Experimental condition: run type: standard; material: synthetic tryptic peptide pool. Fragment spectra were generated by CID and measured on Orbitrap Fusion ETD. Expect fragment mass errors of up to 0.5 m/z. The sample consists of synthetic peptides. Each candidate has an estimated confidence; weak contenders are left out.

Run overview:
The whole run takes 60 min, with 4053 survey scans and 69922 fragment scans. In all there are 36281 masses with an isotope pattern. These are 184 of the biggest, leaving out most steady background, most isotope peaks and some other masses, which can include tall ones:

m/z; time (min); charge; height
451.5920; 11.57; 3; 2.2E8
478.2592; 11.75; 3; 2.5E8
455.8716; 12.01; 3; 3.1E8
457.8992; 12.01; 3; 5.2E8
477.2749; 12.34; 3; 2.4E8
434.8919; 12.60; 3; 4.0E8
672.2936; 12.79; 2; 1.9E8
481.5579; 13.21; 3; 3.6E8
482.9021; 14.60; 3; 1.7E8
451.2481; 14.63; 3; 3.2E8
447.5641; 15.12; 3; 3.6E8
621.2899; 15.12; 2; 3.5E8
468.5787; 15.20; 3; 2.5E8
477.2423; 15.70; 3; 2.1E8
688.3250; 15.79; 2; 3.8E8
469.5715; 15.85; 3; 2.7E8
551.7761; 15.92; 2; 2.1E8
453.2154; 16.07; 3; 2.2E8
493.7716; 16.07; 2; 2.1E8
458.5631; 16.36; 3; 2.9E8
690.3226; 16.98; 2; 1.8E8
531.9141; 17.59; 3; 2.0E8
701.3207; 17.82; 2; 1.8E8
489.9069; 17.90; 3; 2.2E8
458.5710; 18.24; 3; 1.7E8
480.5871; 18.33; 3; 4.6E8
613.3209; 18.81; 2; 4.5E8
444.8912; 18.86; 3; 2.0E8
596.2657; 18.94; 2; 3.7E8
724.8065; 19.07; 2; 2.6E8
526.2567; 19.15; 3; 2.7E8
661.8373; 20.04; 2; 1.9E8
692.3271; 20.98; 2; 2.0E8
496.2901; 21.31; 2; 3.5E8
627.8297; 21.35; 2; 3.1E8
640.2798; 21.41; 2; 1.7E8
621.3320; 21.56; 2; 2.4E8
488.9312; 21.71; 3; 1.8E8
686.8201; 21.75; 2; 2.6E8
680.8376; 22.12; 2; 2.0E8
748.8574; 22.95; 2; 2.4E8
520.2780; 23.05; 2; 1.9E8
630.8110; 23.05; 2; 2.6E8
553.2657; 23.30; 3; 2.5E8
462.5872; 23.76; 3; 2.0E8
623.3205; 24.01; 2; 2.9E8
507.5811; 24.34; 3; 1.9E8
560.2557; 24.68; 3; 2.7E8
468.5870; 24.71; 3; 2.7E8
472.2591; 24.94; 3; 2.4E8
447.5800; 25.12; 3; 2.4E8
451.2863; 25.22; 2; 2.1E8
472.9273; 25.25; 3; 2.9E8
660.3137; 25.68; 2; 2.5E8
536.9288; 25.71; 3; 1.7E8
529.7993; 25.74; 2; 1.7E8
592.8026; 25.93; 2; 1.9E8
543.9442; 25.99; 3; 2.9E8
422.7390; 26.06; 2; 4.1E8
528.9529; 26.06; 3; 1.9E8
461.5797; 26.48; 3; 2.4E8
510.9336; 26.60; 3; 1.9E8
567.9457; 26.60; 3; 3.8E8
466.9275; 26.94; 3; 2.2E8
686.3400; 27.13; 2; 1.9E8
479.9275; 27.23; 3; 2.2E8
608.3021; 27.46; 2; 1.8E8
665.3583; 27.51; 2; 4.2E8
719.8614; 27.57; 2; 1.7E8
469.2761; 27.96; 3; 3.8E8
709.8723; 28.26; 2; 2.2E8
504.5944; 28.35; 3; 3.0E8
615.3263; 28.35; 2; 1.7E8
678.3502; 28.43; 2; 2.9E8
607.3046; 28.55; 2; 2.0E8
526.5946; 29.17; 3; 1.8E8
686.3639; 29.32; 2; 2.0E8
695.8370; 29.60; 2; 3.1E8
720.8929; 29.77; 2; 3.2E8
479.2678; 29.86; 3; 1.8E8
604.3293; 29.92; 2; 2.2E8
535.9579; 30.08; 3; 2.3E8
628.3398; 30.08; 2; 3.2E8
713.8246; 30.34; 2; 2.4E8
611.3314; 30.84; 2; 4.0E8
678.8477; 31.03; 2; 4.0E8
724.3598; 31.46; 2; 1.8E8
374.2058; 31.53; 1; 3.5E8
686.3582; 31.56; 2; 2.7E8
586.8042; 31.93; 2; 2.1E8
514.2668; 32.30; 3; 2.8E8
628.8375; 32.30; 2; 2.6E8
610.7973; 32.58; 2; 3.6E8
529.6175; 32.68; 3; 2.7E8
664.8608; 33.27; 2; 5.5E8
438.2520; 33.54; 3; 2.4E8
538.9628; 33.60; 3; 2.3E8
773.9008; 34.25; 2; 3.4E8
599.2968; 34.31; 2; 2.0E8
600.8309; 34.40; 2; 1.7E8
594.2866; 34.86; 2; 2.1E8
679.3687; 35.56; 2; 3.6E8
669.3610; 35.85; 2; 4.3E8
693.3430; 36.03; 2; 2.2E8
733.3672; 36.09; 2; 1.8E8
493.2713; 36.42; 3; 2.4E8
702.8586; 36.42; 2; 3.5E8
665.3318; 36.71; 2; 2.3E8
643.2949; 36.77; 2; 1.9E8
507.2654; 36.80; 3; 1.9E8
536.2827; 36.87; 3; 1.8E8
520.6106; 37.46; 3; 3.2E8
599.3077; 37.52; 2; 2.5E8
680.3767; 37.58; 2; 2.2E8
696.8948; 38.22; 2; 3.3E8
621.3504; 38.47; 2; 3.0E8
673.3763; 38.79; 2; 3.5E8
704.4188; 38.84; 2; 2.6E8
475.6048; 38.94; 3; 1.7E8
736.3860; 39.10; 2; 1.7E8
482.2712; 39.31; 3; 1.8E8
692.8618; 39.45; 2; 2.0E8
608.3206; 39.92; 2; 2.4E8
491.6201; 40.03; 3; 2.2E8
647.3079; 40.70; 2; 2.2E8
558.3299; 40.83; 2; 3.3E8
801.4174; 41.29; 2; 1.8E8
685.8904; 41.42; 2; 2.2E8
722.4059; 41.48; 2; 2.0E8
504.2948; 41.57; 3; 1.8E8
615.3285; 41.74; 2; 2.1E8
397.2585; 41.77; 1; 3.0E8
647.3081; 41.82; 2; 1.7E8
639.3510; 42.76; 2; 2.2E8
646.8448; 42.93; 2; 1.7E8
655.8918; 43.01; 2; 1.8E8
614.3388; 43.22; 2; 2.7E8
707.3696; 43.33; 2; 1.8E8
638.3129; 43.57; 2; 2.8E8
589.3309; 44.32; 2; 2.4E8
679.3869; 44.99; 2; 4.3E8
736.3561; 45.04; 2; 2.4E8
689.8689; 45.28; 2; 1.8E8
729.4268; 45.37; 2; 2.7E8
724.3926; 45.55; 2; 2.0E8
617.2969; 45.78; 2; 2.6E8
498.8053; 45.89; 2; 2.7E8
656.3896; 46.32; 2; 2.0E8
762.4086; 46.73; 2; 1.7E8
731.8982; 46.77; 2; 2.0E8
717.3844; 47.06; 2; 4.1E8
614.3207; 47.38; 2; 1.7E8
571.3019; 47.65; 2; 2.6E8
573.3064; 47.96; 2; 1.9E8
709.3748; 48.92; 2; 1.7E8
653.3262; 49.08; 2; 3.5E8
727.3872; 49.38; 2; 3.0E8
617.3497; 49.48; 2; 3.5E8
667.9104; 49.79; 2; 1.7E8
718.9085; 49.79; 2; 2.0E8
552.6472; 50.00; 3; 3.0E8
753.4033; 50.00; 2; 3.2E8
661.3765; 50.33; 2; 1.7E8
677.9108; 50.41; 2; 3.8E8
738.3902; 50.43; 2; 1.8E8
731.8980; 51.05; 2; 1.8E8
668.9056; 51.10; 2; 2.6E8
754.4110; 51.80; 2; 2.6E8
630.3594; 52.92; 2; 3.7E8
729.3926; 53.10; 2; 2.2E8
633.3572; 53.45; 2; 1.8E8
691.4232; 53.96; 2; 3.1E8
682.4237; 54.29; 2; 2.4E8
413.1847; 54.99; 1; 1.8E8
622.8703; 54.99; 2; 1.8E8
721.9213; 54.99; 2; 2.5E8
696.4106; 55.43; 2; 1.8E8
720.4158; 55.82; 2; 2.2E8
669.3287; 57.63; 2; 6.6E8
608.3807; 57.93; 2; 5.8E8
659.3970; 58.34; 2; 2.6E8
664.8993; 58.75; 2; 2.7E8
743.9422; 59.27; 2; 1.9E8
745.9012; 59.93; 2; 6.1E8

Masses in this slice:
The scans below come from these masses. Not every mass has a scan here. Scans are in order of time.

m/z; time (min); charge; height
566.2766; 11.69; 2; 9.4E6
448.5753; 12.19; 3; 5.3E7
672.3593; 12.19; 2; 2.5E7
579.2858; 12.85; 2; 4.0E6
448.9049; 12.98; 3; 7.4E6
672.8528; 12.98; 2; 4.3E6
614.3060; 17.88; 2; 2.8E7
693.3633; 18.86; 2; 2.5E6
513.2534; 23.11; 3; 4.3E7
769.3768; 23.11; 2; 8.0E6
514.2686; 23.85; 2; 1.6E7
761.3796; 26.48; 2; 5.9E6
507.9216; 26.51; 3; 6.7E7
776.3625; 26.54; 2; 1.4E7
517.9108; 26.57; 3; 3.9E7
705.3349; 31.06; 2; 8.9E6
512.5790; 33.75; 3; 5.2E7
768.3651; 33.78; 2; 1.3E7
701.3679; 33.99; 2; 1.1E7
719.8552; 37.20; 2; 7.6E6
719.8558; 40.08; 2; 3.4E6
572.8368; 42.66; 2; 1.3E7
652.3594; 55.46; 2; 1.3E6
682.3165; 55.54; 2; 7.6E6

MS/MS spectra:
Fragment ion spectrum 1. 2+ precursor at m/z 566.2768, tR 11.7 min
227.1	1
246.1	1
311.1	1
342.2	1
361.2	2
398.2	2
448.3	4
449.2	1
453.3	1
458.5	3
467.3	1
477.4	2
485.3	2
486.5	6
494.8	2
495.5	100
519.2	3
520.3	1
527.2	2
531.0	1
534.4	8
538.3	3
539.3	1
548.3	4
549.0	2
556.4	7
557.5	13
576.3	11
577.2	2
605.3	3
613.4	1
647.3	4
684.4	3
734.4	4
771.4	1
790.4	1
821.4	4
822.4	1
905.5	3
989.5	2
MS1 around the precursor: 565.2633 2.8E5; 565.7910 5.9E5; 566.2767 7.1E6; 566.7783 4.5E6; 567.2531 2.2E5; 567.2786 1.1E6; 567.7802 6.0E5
Match: AAPASSAGASDAR - very high
Explained peaks: y(2) at 246.1 | y(3) at 361.2 | y(4) at 448.3 | y(5) at 519.2 | y(6) at 576.3 | y(7) at 647.3 | y(8) at 734.4 | y(9) at 821.4 | y(11)++ at 495.5 | b(6) at 485.3 | b(7) at 556.4 | b(9) at 684.4 | b(10) at 771.4 | b(7)-H2O at 538.3 | p-H2O++ at 557.5 | y(4) M+1 at 449.2 | y(5) M+1 at 520.3 | b(7)-H2O M+1 at 539.3 | y(6) M+1 at 577.2 | y(9) M+1 at 822.4

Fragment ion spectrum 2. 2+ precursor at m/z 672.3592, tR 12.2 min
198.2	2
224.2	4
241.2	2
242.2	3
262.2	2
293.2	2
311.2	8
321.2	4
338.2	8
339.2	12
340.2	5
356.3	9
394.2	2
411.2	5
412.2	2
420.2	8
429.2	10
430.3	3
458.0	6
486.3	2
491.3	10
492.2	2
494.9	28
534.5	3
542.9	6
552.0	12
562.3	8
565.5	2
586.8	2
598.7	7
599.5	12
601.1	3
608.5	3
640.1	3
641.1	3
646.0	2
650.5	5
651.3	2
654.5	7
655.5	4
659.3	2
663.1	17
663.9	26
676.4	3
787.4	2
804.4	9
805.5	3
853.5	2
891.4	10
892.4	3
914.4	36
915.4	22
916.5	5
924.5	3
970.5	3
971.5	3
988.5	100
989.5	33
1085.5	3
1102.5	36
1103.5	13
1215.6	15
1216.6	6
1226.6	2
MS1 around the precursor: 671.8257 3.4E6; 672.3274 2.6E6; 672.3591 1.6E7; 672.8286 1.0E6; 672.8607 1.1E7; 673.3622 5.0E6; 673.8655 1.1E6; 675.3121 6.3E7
Match: KLNPSQNAAGTSR - very high
Explained peaks: y(2) at 262.2 | y(4) at 420.2 | y(5) at 491.3 | y(6) at 562.3 | y(7) at 676.4 | y(8) at 804.4 | y(9) at 891.4 | y(10) at 988.5 | y(10)++ at 494.9 | y(11) at 1102.5 | y(11)++ at 552.0 | y(12) at 1215.6 | y(12)++ at 608.5 | b(2) at 242.2 | b(3) at 356.3 | b(8) at 853.5 | b(9) at 924.5 | y(7)-NH3 at 659.3 | y(8)-NH3 at 787.4 | y(10)-H2O at 970.5 | y(11)-NH3 at 1085.5 | y(12)-H2O++ at 599.5 | b(2)-H2O at 224.2 | b(3)-H2O at 338.2 | b(3)-NH3 at 339.2 | b(6)-H2O at 650.5 | p-H2O++ at 663.1 | y(5) M+1 at 492.2 | y(8) M+1 at 805.5 | y(9) M+1 at 892.4 | y(10) M+1 at 989.5 | y(11) M+1 at 1103.5 | y(12) M+1 at 1216.6

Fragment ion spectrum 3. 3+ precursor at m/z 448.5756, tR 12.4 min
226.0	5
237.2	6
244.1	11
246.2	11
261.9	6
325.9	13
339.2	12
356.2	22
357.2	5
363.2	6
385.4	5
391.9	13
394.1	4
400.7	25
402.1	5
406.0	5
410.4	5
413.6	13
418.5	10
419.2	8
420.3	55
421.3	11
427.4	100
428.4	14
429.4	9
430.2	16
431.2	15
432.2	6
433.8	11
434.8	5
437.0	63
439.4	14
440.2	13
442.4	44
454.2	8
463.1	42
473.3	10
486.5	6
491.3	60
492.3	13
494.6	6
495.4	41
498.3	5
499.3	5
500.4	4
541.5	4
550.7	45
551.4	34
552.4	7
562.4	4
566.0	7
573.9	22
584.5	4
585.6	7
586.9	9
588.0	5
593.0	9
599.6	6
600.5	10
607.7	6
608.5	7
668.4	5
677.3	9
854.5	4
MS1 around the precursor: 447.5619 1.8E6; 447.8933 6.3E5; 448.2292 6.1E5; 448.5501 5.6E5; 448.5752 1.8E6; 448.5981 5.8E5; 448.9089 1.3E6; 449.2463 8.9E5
Same neutral mass as scan 2, at another charge and at about the same time. Recurring here: that scan's b(3), y(4), y(5), y(6) and y(12)++.
Match: KLNPSQNAAGTSR - very high
Explained peaks: y(3) at 363.2 | y(4) at 420.3 | y(5) at 491.3 | y(5)++ at 246.2 | y(6) at 562.4 | y(12)++ at 608.5 | b(3) at 356.2 | b(6) at 668.4 | b(7)++ at 391.9 | b(8)++ at 427.4 | b(9)++ at 463.1 | y(2)-H2O at 244.1 | y(5)-H2O at 473.3 | b(6)-H2O++ at 325.9 | b(3) M+1 at 357.2 | y(4) M+1 at 421.3 | y(5) M+1 at 492.3

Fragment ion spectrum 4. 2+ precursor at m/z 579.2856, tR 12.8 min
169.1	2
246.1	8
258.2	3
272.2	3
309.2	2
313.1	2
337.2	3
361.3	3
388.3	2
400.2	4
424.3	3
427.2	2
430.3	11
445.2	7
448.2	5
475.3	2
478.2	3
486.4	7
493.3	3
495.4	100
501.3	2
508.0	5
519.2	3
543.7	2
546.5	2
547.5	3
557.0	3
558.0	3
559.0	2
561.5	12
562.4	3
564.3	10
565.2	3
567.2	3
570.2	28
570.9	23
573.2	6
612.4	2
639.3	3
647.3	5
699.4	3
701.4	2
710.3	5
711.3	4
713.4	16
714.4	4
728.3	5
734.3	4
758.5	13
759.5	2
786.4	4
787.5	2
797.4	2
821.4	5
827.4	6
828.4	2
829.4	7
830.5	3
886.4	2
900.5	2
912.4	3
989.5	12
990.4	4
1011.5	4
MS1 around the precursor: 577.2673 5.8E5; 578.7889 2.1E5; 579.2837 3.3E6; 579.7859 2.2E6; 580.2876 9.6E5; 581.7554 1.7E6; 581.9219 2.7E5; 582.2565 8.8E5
Relative to scan 1, this peptide measures about 26.02 Da heavier. Shared peaks include that scan's y(2), y(3), y(4), y(5), y(7), y(8), y(9) and y(11)++. Shifted by that mass: that scan's b(9) to 710.3, b(10) to 797.4.
Match: (+26)-AAPASSAGASDAR - moderate
Explained peaks: y(2) at 246.1 | y(3) at 361.3 | y(4) at 448.2 | y(5) at 519.2 | y(7) at 647.3 | y(8) at 734.3 | y(9) at 821.4 | y(11) at 989.5 | y(11)++ at 495.4 | b(2) at 169.1 | b(4) at 337.2 | b(5) at 424.3 | b(8) at 639.3 | b(9) at 710.3 | b(10) at 797.4 | b(11) at 912.4 | y(4)-H2O at 430.3 | y(5)-H2O at 501.3 | b(6)-H2O at 493.3 | b(7)-H2O at 564.3 | p-H2O++ at 570.2 | b(7)-H2O M+1 at 565.2 | y(11) M+1 at 990.4

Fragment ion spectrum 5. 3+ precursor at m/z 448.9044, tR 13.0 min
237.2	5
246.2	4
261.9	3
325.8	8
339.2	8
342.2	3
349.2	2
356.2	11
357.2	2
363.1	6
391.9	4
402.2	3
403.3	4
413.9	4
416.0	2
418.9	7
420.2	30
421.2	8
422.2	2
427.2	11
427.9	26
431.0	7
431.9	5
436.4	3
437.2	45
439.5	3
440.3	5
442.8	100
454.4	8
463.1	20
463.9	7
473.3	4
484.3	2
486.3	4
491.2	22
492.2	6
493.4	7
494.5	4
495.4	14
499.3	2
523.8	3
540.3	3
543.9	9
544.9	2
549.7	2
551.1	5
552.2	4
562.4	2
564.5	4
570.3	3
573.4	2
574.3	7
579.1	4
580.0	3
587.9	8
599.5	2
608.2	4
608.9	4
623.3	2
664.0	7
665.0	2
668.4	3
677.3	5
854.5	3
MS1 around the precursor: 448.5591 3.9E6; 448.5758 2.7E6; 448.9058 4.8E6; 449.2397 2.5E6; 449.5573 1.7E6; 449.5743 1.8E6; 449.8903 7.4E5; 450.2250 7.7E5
Compared with scan 3, this peptide measures about 0.99 Da heavier. The peaks in common include that scan's b(3), b(6), b(8)++, b(9)++, y(3), y(4), y(5) and y(6).
Match: KLNPSQN(deam)AAGTSR - high
Explained peaks: y(3) at 363.1 | y(4) at 420.2 | y(5) at 491.2 | y(6) at 562.4 | y(7) at 677.3 | y(10)++ at 495.4 | b(3) at 356.2 | b(5) at 540.3 | b(6) at 668.4 | b(8) at 854.5 | b(8)++ at 427.9 | b(9)++ at 463.1 | y(4)-H2O at 402.2 | p-H2O+++ at 442.8 | b(3) M+1 at 357.2 | y(4) M+1 at 421.2 | y(5) M+1 at 492.2

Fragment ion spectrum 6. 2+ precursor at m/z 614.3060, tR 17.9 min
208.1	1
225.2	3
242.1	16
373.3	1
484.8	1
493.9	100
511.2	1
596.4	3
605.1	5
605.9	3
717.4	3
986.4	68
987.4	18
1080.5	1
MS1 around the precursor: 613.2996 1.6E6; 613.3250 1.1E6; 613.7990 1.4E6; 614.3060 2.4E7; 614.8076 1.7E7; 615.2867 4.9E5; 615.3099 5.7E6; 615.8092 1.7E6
Match: LQPGDGEASTPR - high
Explained peaks: y(3) at 373.3 | y(7) at 717.4 | y(10) at 986.4 | y(10)++ at 493.9 | b(2) at 242.1 | b(5) at 511.2 | b(2)-NH3 at 225.2 | y(10) M+1 at 987.4

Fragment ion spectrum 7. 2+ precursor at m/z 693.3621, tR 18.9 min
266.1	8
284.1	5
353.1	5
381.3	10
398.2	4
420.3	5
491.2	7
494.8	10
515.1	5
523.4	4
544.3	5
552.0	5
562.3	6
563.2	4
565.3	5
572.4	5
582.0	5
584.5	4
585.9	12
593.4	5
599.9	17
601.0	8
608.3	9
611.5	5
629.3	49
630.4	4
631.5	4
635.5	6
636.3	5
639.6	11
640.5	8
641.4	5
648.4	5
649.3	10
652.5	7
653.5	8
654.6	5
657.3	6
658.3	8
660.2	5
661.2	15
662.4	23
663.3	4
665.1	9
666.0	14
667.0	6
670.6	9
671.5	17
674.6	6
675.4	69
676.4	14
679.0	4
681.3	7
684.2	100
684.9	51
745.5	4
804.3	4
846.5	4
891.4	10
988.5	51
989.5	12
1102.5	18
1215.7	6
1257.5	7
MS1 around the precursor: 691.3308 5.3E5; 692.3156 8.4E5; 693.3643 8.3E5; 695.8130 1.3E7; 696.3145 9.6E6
Against scan 3, this peptide measures about 42.00 Da heavier. Recurring here: scan 3's y(4), y(5), y(6) and y(12)++. Moved by the same mass: that scan's b(3) to 398.2.
Match: (ac)-KLNPSQNAAGTSR - high
Explained peaks: y(4) at 420.3 | y(5) at 491.2 | y(6) at 562.3 | y(8) at 804.3 | y(9) at 891.4 | y(10) at 988.5 | y(10)++ at 494.8 | y(11) at 1102.5 | y(12) at 1215.7 | y(12)++ at 608.3 | b(2) at 284.1 | b(3) at 398.2 | y(6)-H2O at 544.3 | y(7)-H2O at 658.3 | b(2)-H2O at 266.1 | b(3)-NH3 at 381.3 | b(5)-NH3 at 565.3 | p-H2O++ at 684.2 | y(10) M+1 at 989.5

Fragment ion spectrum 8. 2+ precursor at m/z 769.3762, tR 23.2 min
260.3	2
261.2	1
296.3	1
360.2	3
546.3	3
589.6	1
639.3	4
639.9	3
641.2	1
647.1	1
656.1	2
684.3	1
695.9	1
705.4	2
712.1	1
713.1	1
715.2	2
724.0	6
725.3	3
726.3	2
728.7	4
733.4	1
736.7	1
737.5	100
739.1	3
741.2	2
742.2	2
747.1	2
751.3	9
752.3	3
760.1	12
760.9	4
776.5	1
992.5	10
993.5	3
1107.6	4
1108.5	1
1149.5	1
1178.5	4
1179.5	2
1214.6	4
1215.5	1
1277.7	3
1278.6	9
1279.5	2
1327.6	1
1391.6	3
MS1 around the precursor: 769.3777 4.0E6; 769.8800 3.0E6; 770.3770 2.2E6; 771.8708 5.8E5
Match: M(ox)IVADSEC(cam)RAELK - very high
Explained peaks: y(2) at 260.3 | y(8) at 992.5 | y(9) at 1107.6 | y(10) at 1178.5 | y(11) at 1277.7 | y(11)++ at 639.3 | b(3) at 360.2 | b(5) at 546.3 | b(10) at 1149.5 | b(11) at 1278.6 | b(12) at 1391.6 | p-H2O++ at 760.1 | y(8) M+1 at 993.5 | y(9) M+1 at 1108.5 | y(10) M+1 at 1179.5 | b(11) M+1 at 1279.5

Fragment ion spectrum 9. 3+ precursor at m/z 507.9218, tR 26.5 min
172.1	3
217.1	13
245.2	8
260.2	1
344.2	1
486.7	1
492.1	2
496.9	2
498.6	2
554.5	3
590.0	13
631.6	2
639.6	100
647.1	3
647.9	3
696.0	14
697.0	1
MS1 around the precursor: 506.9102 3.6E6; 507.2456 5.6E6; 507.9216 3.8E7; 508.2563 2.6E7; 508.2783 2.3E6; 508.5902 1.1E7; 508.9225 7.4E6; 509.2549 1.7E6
Match: MIVADSEC(cam)RAELK - very high
Explained peaks: y(8)++ at 496.9 | y(9)++ at 554.5 | y(10)++ at 590.0 | y(11)++ at 639.6 | y(12)++ at 696.0 | b(2) at 245.2 | b(3) at 344.2 | a(2) at 217.1

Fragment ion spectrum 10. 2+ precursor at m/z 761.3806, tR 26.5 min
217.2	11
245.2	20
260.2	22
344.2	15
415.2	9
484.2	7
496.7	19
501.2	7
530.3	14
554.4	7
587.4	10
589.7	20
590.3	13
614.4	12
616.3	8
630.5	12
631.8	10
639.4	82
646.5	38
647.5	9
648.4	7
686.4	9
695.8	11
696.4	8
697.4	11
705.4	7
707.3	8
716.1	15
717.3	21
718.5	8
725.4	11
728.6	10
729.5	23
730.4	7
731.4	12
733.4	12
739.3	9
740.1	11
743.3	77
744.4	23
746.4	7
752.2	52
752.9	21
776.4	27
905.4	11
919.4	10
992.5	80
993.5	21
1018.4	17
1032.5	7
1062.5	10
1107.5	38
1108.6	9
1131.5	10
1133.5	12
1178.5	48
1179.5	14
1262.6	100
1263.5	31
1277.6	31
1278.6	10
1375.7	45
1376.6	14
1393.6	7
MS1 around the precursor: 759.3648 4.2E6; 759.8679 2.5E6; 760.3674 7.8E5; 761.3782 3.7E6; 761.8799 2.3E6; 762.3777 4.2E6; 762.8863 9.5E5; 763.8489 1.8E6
Same neutral mass as scan 9, in a different charge state and at about the same time. Shared peaks include scan 9's b(2), b(3), y(8)++, y(9)++, y(11)++ and y(12)++.
Match: MIVADSEC(cam)RAELK - very high
Explained peaks: y(2) at 260.2 | y(5) at 616.3 | y(6) at 776.4 | y(7) at 905.4 | y(8) at 992.5 | y(8)++ at 496.7 | y(9) at 1107.5 | y(9)++ at 554.4 | y(10) at 1178.5 | y(11) at 1277.6 | y(11)++ at 639.4 | y(12)++ at 695.8 | b(2) at 245.2 | b(3) at 344.2 | b(4) at 415.2 | b(5) at 530.3 | b(7) at 746.4 | b(9) at 1062.5 | b(10) at 1133.5 | b(11) at 1262.6 | b(12) at 1375.7 | a(2) at 217.2 | p-H2O++ at 752.2 | y(8) M+1 at 993.5 | y(9) M+1 at 1108.6 | y(10) M+1 at 1179.5 | b(11) M+1 at 1263.5 | y(11) M+1 at 1278.6 | b(12) M+1 at 1376.6

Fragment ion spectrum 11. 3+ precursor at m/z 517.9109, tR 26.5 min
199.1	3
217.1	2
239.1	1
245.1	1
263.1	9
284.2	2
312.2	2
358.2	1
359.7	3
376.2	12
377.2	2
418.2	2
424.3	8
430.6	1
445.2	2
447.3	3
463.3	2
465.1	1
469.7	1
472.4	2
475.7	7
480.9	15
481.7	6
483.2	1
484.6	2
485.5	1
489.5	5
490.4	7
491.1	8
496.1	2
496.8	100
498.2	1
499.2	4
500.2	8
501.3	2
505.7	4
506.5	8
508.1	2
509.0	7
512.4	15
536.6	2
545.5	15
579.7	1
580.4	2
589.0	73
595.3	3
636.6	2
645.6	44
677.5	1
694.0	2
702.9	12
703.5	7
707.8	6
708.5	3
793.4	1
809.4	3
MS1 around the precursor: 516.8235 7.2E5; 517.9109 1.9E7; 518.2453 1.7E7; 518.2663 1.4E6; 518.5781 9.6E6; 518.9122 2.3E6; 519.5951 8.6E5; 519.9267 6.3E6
Match: M(ox)DLSELERDNTGR - very high
Explained peaks: y(4) at 447.3 | y(6)++ at 359.7 | y(7)++ at 424.3 | y(8)++ at 480.9 | y(9)++ at 545.5 | y(10)++ at 589.0 | y(11)++ at 645.6 | y(12)++ at 702.9 | b(2) at 263.1 | b(3) at 376.2 | b(3) M+1 at 377.2

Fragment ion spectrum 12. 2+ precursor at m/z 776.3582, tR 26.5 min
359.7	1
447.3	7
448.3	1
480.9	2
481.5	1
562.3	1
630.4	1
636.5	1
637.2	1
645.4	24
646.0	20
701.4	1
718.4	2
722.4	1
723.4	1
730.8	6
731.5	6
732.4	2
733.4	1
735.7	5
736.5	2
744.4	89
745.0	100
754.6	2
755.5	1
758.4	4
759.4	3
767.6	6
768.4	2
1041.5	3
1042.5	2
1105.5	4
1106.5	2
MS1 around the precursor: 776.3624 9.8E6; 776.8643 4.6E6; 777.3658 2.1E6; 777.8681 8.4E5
Same neutral mass as scan 11, at another charge and at about the same time. Recurring here: scan 11's y(4), y(8)++ and y(11)++.
Match: M(ox)DLSELERDNTGR - high
Explained peaks: y(4) at 447.3 | y(6) at 718.4 | y(8)++ at 480.9 | y(11)++ at 645.4 | b(9) at 1105.5 | p-H2O++ at 767.6 | y(4) M+1 at 448.3 | b(9) M+1 at 1106.5

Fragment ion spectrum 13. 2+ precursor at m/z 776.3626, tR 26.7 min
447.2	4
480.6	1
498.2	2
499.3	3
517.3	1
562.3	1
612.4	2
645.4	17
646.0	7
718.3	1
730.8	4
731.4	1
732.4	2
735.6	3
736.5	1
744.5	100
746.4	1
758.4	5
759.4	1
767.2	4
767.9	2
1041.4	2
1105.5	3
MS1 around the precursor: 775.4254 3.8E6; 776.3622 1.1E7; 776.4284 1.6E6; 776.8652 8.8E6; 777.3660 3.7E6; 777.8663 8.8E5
The same precursor as scan 12 and at about the same time. Recurring here: scan 12's b(9), y(4) and y(11)++.
Match: M(ox)DLSELERDNTGR - high
Explained peaks: y(4) at 447.2 | y(5) at 562.3 | y(11)++ at 645.4 | b(9) at 1105.5 | p-H2O++ at 767.2

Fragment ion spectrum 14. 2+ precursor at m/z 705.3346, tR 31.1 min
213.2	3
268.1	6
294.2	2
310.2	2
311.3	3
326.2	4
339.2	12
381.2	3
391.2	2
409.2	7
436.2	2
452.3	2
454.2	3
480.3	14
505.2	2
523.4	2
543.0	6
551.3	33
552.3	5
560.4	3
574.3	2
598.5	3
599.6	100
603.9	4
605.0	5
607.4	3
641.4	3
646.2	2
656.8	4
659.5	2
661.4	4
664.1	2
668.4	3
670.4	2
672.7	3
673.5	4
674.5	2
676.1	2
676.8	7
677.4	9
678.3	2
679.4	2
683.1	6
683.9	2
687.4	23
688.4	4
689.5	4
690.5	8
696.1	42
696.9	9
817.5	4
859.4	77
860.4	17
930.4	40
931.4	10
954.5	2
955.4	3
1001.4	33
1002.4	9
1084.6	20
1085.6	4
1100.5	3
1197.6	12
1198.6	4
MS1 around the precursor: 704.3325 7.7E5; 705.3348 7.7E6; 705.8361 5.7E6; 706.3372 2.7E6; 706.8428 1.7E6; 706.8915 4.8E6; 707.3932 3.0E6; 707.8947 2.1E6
Match: PDPVAAPYC(cam)YTR - very high
Explained peaks: y(6) at 859.4 | y(7) at 930.4 | y(8) at 1001.4 | y(9) at 1100.5 | y(10) at 1197.6 | y(10)++ at 599.6 | y(11)++ at 656.8 | b(2) at 213.2 | b(3) at 310.2 | b(4) at 409.2 | b(5) at 480.3 | b(6) at 551.3 | b(4)-H2O at 391.2 | a(4) at 381.2 | a(5) at 452.3 | p-H2O++ at 696.1 | b(6) M+1 at 552.3 | y(6) M+1 at 860.4 | y(7) M+1 at 931.4 | y(8) M+1 at 1002.4 | y(10) M+1 at 1198.6

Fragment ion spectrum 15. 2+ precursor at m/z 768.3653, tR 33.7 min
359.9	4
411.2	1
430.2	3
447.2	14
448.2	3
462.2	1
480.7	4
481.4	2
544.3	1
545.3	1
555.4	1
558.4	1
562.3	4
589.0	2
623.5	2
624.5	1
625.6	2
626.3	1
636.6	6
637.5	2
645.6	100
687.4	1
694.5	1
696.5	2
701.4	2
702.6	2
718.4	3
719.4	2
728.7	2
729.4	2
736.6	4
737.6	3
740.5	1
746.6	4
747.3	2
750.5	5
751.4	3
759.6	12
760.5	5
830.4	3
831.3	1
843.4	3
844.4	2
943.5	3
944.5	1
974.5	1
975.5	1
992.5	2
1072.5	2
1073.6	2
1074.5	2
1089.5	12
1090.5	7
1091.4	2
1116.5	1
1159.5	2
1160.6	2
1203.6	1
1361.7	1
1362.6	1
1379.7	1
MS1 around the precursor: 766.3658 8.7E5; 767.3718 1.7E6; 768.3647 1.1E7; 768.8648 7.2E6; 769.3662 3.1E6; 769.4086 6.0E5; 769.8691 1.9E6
Relative to scan 12, this peptide measures about 15.99 Da lighter. Recurring here: that scan's y(6), y(8)++ and y(11)++.
Match: MDLSELERDNTGR - very high
Explained peaks: y(5) at 562.3 | y(6) at 718.4 | y(6)++ at 359.9 | y(8)++ at 480.7 | y(11)++ at 645.6 | y(6)-NH3 at 701.4 | y(7)-NH3 at 830.4 | y(8)-NH3 at 943.5 | y(4) or b(4) at 447.2 | y(9) or b(9) at 1089.5 | p-H2O++ at 759.6 | y(6) M+1 at 719.4 | y(7)-NH3 M+1 at 831.3 | y(8)-NH3 M+1 at 944.5

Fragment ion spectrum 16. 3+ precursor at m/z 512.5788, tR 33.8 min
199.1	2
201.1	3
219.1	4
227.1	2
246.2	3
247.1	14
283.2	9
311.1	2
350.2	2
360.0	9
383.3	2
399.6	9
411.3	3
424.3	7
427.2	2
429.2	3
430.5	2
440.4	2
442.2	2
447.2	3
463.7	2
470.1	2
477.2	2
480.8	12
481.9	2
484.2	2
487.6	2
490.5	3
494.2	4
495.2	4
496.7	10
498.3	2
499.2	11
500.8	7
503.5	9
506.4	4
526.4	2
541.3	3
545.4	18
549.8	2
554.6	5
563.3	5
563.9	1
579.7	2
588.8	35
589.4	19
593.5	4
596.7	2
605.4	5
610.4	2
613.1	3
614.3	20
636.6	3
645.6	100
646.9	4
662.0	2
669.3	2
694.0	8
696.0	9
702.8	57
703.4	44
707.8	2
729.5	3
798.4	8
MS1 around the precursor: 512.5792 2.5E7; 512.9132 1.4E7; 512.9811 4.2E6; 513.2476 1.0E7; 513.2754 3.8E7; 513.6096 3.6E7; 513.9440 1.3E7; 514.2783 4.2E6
Relative to scan 11, the neutral mass is about 16.00 Da lighter. Shared peaks include scan 11's y(7)++, y(8)++, y(10)++, y(11)++ and y(12)++. Shifted by that mass: scan 11's b(2) to 247.1.
Match: MDLSELERDNTGR - very high
Explained peaks: y(7)++ at 424.3 | y(7)+++ at 283.2 | y(8)++ at 480.8 | y(10)++ at 588.8 | y(11)++ at 645.6 | y(12)++ at 702.8 | b(2) at 247.1 | y(12)-H2O++ at 694.0 | a(2) at 219.1 | y(6)++ or b(3) at 360.0 | y(9)++ or b(9)++ at 545.4

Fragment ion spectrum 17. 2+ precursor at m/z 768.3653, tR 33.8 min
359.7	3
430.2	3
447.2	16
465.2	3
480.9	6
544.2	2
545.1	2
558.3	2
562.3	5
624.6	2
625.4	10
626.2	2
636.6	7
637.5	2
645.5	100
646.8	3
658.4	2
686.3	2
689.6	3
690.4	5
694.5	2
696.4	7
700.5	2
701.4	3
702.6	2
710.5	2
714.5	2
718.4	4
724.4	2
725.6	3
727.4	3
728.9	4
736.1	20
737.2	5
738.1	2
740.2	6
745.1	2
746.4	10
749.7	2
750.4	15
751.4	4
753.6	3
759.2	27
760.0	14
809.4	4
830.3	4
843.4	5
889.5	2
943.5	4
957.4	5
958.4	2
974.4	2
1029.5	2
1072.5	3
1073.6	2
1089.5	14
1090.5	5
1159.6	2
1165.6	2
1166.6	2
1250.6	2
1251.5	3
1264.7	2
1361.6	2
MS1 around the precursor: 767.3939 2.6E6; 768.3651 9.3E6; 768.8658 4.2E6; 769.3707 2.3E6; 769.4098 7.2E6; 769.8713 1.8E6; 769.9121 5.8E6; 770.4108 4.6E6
Same precursor as scan 15 and at about the same time. Shared peaks include scan 15's y(5), y(6), y(6)++, y(8)++ and y(11)++.
Match: MDLSELERDNTGR - very high
Explained peaks: y(5) at 562.3 | y(6) at 718.4 | y(6)++ at 359.7 | y(8)++ at 480.9 | y(11)++ at 645.5 | b(8) at 974.4 | b(12) at 1361.6 | y(5)-H2O at 544.2 | y(6)-NH3 at 701.4 | y(7)-NH3 at 830.3 | y(8)-NH3 at 943.5 | y(10)-NH3 at 1159.6 | b(5)-H2O at 558.3 | b(8)-NH3 at 957.4 | b(4) or y(4) at 447.2 | y(9) or b(9) at 1089.5 | p-H2O++ at 759.2 | b(8)-NH3 M+1 at 958.4

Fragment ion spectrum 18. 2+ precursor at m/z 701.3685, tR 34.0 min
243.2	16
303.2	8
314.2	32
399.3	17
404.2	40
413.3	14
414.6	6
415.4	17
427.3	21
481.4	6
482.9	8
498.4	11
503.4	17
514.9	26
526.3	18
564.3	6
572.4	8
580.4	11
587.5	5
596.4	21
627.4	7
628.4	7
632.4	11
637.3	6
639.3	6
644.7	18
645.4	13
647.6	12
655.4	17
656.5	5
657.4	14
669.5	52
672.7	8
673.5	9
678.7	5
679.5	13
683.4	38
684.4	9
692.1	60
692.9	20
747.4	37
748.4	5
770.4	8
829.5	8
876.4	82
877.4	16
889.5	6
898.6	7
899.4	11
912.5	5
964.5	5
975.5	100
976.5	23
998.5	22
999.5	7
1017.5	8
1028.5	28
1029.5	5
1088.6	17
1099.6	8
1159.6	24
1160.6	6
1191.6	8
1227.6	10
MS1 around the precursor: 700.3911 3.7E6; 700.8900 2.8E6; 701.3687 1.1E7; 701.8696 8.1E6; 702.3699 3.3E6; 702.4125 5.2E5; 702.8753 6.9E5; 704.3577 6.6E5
Match: LEAIVEDEVTQR - very high
Explained peaks: y(2) at 303.2 | y(3) at 404.2 | y(4) at 503.4 | y(5) at 632.4 | y(6) at 747.4 | y(7) at 876.4 | y(8) at 975.5 | y(9) at 1088.6 | y(10) at 1159.6 | y(10)++ at 580.4 | b(2) at 243.2 | b(3) at 314.2 | b(4) at 427.3 | b(5) at 526.3 | b(6) at 655.4 | b(7) at 770.4 | b(8) at 899.4 | b(9) at 998.5 | b(10) at 1099.6 | b(11) at 1227.6 | b(6)-H2O at 637.3 | a(4) at 399.3 | a(5) at 498.4 | a(6) at 627.4 | p-H2O++ at 692.1 | b(6) M+1 at 656.5 | y(6) M+1 at 748.4 | y(7) M+1 at 877.4 | y(8) M+1 at 976.5 | b(9) M+1 at 999.5 | y(10) M+1 at 1160.6

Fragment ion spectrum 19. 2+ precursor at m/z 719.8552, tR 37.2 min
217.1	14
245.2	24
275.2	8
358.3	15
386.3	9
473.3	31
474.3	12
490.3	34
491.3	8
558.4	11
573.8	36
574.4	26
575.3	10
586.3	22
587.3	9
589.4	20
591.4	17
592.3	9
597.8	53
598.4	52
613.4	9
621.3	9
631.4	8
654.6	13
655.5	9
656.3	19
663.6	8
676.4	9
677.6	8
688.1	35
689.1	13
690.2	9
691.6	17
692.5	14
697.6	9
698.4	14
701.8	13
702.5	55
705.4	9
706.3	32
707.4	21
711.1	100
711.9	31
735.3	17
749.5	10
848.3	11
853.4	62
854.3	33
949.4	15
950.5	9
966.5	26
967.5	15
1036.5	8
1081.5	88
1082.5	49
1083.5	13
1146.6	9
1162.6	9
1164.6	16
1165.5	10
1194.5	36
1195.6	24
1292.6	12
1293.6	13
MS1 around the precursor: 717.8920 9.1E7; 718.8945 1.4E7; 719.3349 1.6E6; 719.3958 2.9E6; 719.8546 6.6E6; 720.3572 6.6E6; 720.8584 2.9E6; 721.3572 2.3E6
Match: MLIDIM(ox)DTSQQK - very high
Explained peaks: y(2) at 275.2 | y(4) at 490.3 | y(5) at 591.4 | y(6) at 706.3 | y(7) at 853.4 | y(8) at 966.5 | y(9) at 1081.5 | y(10) at 1194.5 | y(10)++ at 597.8 | y(11)++ at 654.6 | b(2) at 245.2 | b(3) at 358.3 | b(4) at 473.3 | b(5) at 586.3 | b(7) at 848.3 | b(8) at 949.4 | b(9) at 1036.5 | b(10) at 1164.6 | b(11) at 1292.6 | y(3)-NH3 at 386.3 | b(10)-H2O at 1146.6 | a(2) at 217.1 | a(5) at 558.4 | a(6) at 705.4 | p-H2O++ at 711.1 | b(4) M+1 at 474.3 | y(4) M+1 at 491.3 | b(5) M+1 at 587.3 | y(5) M+1 at 592.3 | y(7) M+1 at 854.3 | b(8) M+1 at 950.5 | y(8) M+1 at 967.5 | y(9) M+1 at 1082.5 | b(10) M+1 at 1165.5 | y(10) M+1 at 1195.6

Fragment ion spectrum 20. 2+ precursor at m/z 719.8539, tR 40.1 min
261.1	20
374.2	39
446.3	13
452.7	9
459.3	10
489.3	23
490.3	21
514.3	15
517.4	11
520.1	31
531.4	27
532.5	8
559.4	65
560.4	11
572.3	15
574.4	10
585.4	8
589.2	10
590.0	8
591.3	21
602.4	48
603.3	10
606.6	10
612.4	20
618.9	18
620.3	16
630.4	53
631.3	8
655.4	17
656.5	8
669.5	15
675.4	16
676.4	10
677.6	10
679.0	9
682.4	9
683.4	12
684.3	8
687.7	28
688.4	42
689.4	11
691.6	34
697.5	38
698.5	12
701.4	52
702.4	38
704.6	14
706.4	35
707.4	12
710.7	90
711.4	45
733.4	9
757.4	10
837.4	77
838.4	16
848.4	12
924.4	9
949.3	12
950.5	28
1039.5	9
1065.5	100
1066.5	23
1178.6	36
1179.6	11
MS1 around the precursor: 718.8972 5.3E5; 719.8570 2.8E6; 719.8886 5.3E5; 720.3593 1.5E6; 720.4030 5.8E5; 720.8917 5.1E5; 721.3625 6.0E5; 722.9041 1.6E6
The same precursor as scan 19, but 3 min later. A modification may sit on another residue here, which would move the fragments between the two sites. Shared peaks include scan 19's b(7), b(8), y(4), y(5) and y(6).
Match: M(ox)LIDIMDTSQQK - very high
Explained peaks: y(4) at 490.3 | y(5) at 591.3 | y(6) at 706.4 | y(7) at 837.4 | y(8) at 950.5 | y(9) at 1065.5 | y(10) at 1178.6 | b(2) at 261.1 | b(3) at 374.2 | b(4) at 489.3 | b(5) at 602.4 | b(6) at 733.4 | b(7) at 848.4 | b(8) at 949.3 | b(5)-NH3 at 585.4 | a(5) at 574.4 | p-H2O++ at 710.7 | b(5) M+1 at 603.3 | y(6) M+1 at 707.4 | y(7) M+1 at 838.4 | y(9) M+1 at 1066.5 | y(10) M+1 at 1179.6

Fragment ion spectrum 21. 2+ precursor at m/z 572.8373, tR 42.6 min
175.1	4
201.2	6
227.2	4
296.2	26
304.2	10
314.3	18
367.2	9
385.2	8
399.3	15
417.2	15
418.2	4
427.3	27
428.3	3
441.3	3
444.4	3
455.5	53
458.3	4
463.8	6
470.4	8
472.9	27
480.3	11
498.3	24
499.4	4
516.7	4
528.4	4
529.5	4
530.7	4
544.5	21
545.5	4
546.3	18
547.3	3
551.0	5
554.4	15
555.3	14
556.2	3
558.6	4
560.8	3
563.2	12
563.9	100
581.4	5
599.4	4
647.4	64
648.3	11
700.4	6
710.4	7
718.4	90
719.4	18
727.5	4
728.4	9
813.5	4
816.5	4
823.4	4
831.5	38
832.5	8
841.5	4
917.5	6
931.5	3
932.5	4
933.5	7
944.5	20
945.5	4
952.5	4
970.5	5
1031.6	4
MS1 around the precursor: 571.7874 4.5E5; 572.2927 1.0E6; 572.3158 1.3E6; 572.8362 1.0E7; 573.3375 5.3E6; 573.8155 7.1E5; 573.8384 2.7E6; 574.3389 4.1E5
Match: LSLLATEIER - very high
Explained peaks: y(1) at 175.1 | y(2) at 304.2 | y(3) at 417.2 | y(4) at 546.3 | y(5) at 647.4 | y(6) at 718.4 | y(7) at 831.5 | y(8) at 944.5 | y(8)++ at 472.9 | y(9) at 1031.6 | b(2) at 201.2 | b(3) at 314.3 | b(4) at 427.3 | b(5) at 498.3 | b(6) at 599.4 | b(7) at 728.4 | b(8) at 841.5 | b(9) at 970.5 | y(4)-H2O at 528.4 | y(7)-H2O at 813.5 | b(3)-H2O at 296.2 | b(5)-H2O at 480.3 | b(6)-H2O at 581.4 | b(7)-H2O at 710.4 | b(8)-H2O at 823.4 | b(9)-H2O at 952.5 | a(4) at 399.3 | a(5) at 470.4 | p-H2O++ at 563.9 | y(3) M+1 at 418.2 | b(4) M+1 at 428.3 | b(5) M+1 at 499.4 | y(4) M+1 at 547.3 | y(5) M+1 at 648.3 | y(6) M+1 at 719.4 | y(7) M+1 at 832.5 | y(8) M+1 at 945.5

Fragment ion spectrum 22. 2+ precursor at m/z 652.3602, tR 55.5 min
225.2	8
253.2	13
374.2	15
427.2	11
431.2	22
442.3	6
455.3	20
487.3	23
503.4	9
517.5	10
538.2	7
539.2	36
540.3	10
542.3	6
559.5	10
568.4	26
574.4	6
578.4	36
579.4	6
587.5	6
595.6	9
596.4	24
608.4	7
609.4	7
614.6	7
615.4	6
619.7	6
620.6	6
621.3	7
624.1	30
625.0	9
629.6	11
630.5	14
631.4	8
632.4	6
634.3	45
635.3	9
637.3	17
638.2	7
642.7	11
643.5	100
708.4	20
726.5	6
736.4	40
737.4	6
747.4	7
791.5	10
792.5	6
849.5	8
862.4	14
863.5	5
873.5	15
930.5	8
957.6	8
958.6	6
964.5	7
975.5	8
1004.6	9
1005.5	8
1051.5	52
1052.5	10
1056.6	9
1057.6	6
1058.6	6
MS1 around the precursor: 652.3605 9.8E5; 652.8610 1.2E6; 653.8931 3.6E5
Match: (+26)-LLSDLSAFGGAAR - moderate
Explained peaks: y(4) at 374.2 | y(5) at 431.2 | y(6) at 578.4 | y(8) at 736.4 | y(9) at 849.5 | y(10) at 964.5 | y(11) at 1051.5 | b(2) at 253.2 | b(4) at 455.3 | b(5) at 568.4 | b(7) at 726.5 | b(8) at 873.5 | b(9) at 930.5 | b(11) at 1058.6 | b(6)-H2O at 637.3 | b(7)-H2O at 708.4 | a(2) at 225.2 | a(4) at 427.2 | p-H2O++ at 643.5 | y(6) M+1 at 579.4 | b(6)-H2O M+1 at 638.2 | y(8) M+1 at 737.4 | y(11) M+1 at 1052.5

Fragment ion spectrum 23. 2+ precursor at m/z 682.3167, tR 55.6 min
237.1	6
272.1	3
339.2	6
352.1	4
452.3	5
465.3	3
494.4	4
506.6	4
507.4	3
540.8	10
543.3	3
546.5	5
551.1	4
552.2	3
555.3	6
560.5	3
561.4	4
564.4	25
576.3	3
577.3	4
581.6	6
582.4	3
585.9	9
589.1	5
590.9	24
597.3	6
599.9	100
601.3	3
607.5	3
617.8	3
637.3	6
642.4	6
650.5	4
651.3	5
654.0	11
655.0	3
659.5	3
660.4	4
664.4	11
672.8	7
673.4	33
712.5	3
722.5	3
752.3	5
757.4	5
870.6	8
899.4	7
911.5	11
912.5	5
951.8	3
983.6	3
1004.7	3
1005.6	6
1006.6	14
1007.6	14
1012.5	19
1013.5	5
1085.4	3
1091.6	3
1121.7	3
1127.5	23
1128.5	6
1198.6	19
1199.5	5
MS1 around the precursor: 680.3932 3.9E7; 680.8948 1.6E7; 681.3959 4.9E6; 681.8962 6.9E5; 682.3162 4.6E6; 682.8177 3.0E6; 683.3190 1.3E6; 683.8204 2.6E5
Match: DSTHPVDFLDAF - very high
Explained peaks: y(2) at 237.1 | y(3) at 352.1 | y(4) at 465.3 | b(6) at 637.3 | b(7) at 752.3 | b(8) at 899.4 | b(9) at 1012.5 | b(10) at 1127.5 | b(10)++ at 564.4 | b(11) at 1198.6 | b(11)++ at 599.9 | b(11)-H2O++ at 590.9 | p-H2O++ at 673.4 | b(9) M+1 at 1013.5 | b(10) M+1 at 1128.5 | b(11) M+1 at 1199.5

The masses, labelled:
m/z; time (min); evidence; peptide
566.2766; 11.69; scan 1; AAPASSAGASDAR
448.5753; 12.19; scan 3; KLNPSQNAAGTSR
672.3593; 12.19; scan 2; KLNPSQNAAGTSR
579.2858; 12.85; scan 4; (+26)-AAPASSAGASDAR (uncertain)
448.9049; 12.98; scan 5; KLNPSQN(deam)AAGTSR
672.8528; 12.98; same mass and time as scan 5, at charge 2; KLNPSQN(deam)AAGTSR
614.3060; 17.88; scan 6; LQPGDGEASTPR
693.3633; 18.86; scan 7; (ac)-KLNPSQNAAGTSR
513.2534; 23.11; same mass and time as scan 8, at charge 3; M(ox)IVADSEC(cam)RAELK
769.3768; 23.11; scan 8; M(ox)IVADSEC(cam)RAELK
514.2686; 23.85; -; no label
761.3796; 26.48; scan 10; MIVADSEC(cam)RAELK
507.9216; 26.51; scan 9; MIVADSEC(cam)RAELK
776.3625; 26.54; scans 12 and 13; M(ox)DLSELERDNTGR
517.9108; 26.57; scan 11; M(ox)DLSELERDNTGR
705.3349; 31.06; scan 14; PDPVAAPYC(cam)YTR
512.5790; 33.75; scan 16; MDLSELERDNTGR
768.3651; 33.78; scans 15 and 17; MDLSELERDNTGR
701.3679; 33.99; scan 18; LEAIVEDEVTQR
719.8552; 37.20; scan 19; MLIDIM(ox)DTSQQK
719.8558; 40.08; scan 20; M(ox)LIDIMDTSQQK
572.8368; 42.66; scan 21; LSLLATEIER
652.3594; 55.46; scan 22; (+26)-LLSDLSAFGGAAR (uncertain)
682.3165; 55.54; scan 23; DSTHPVDFLDAF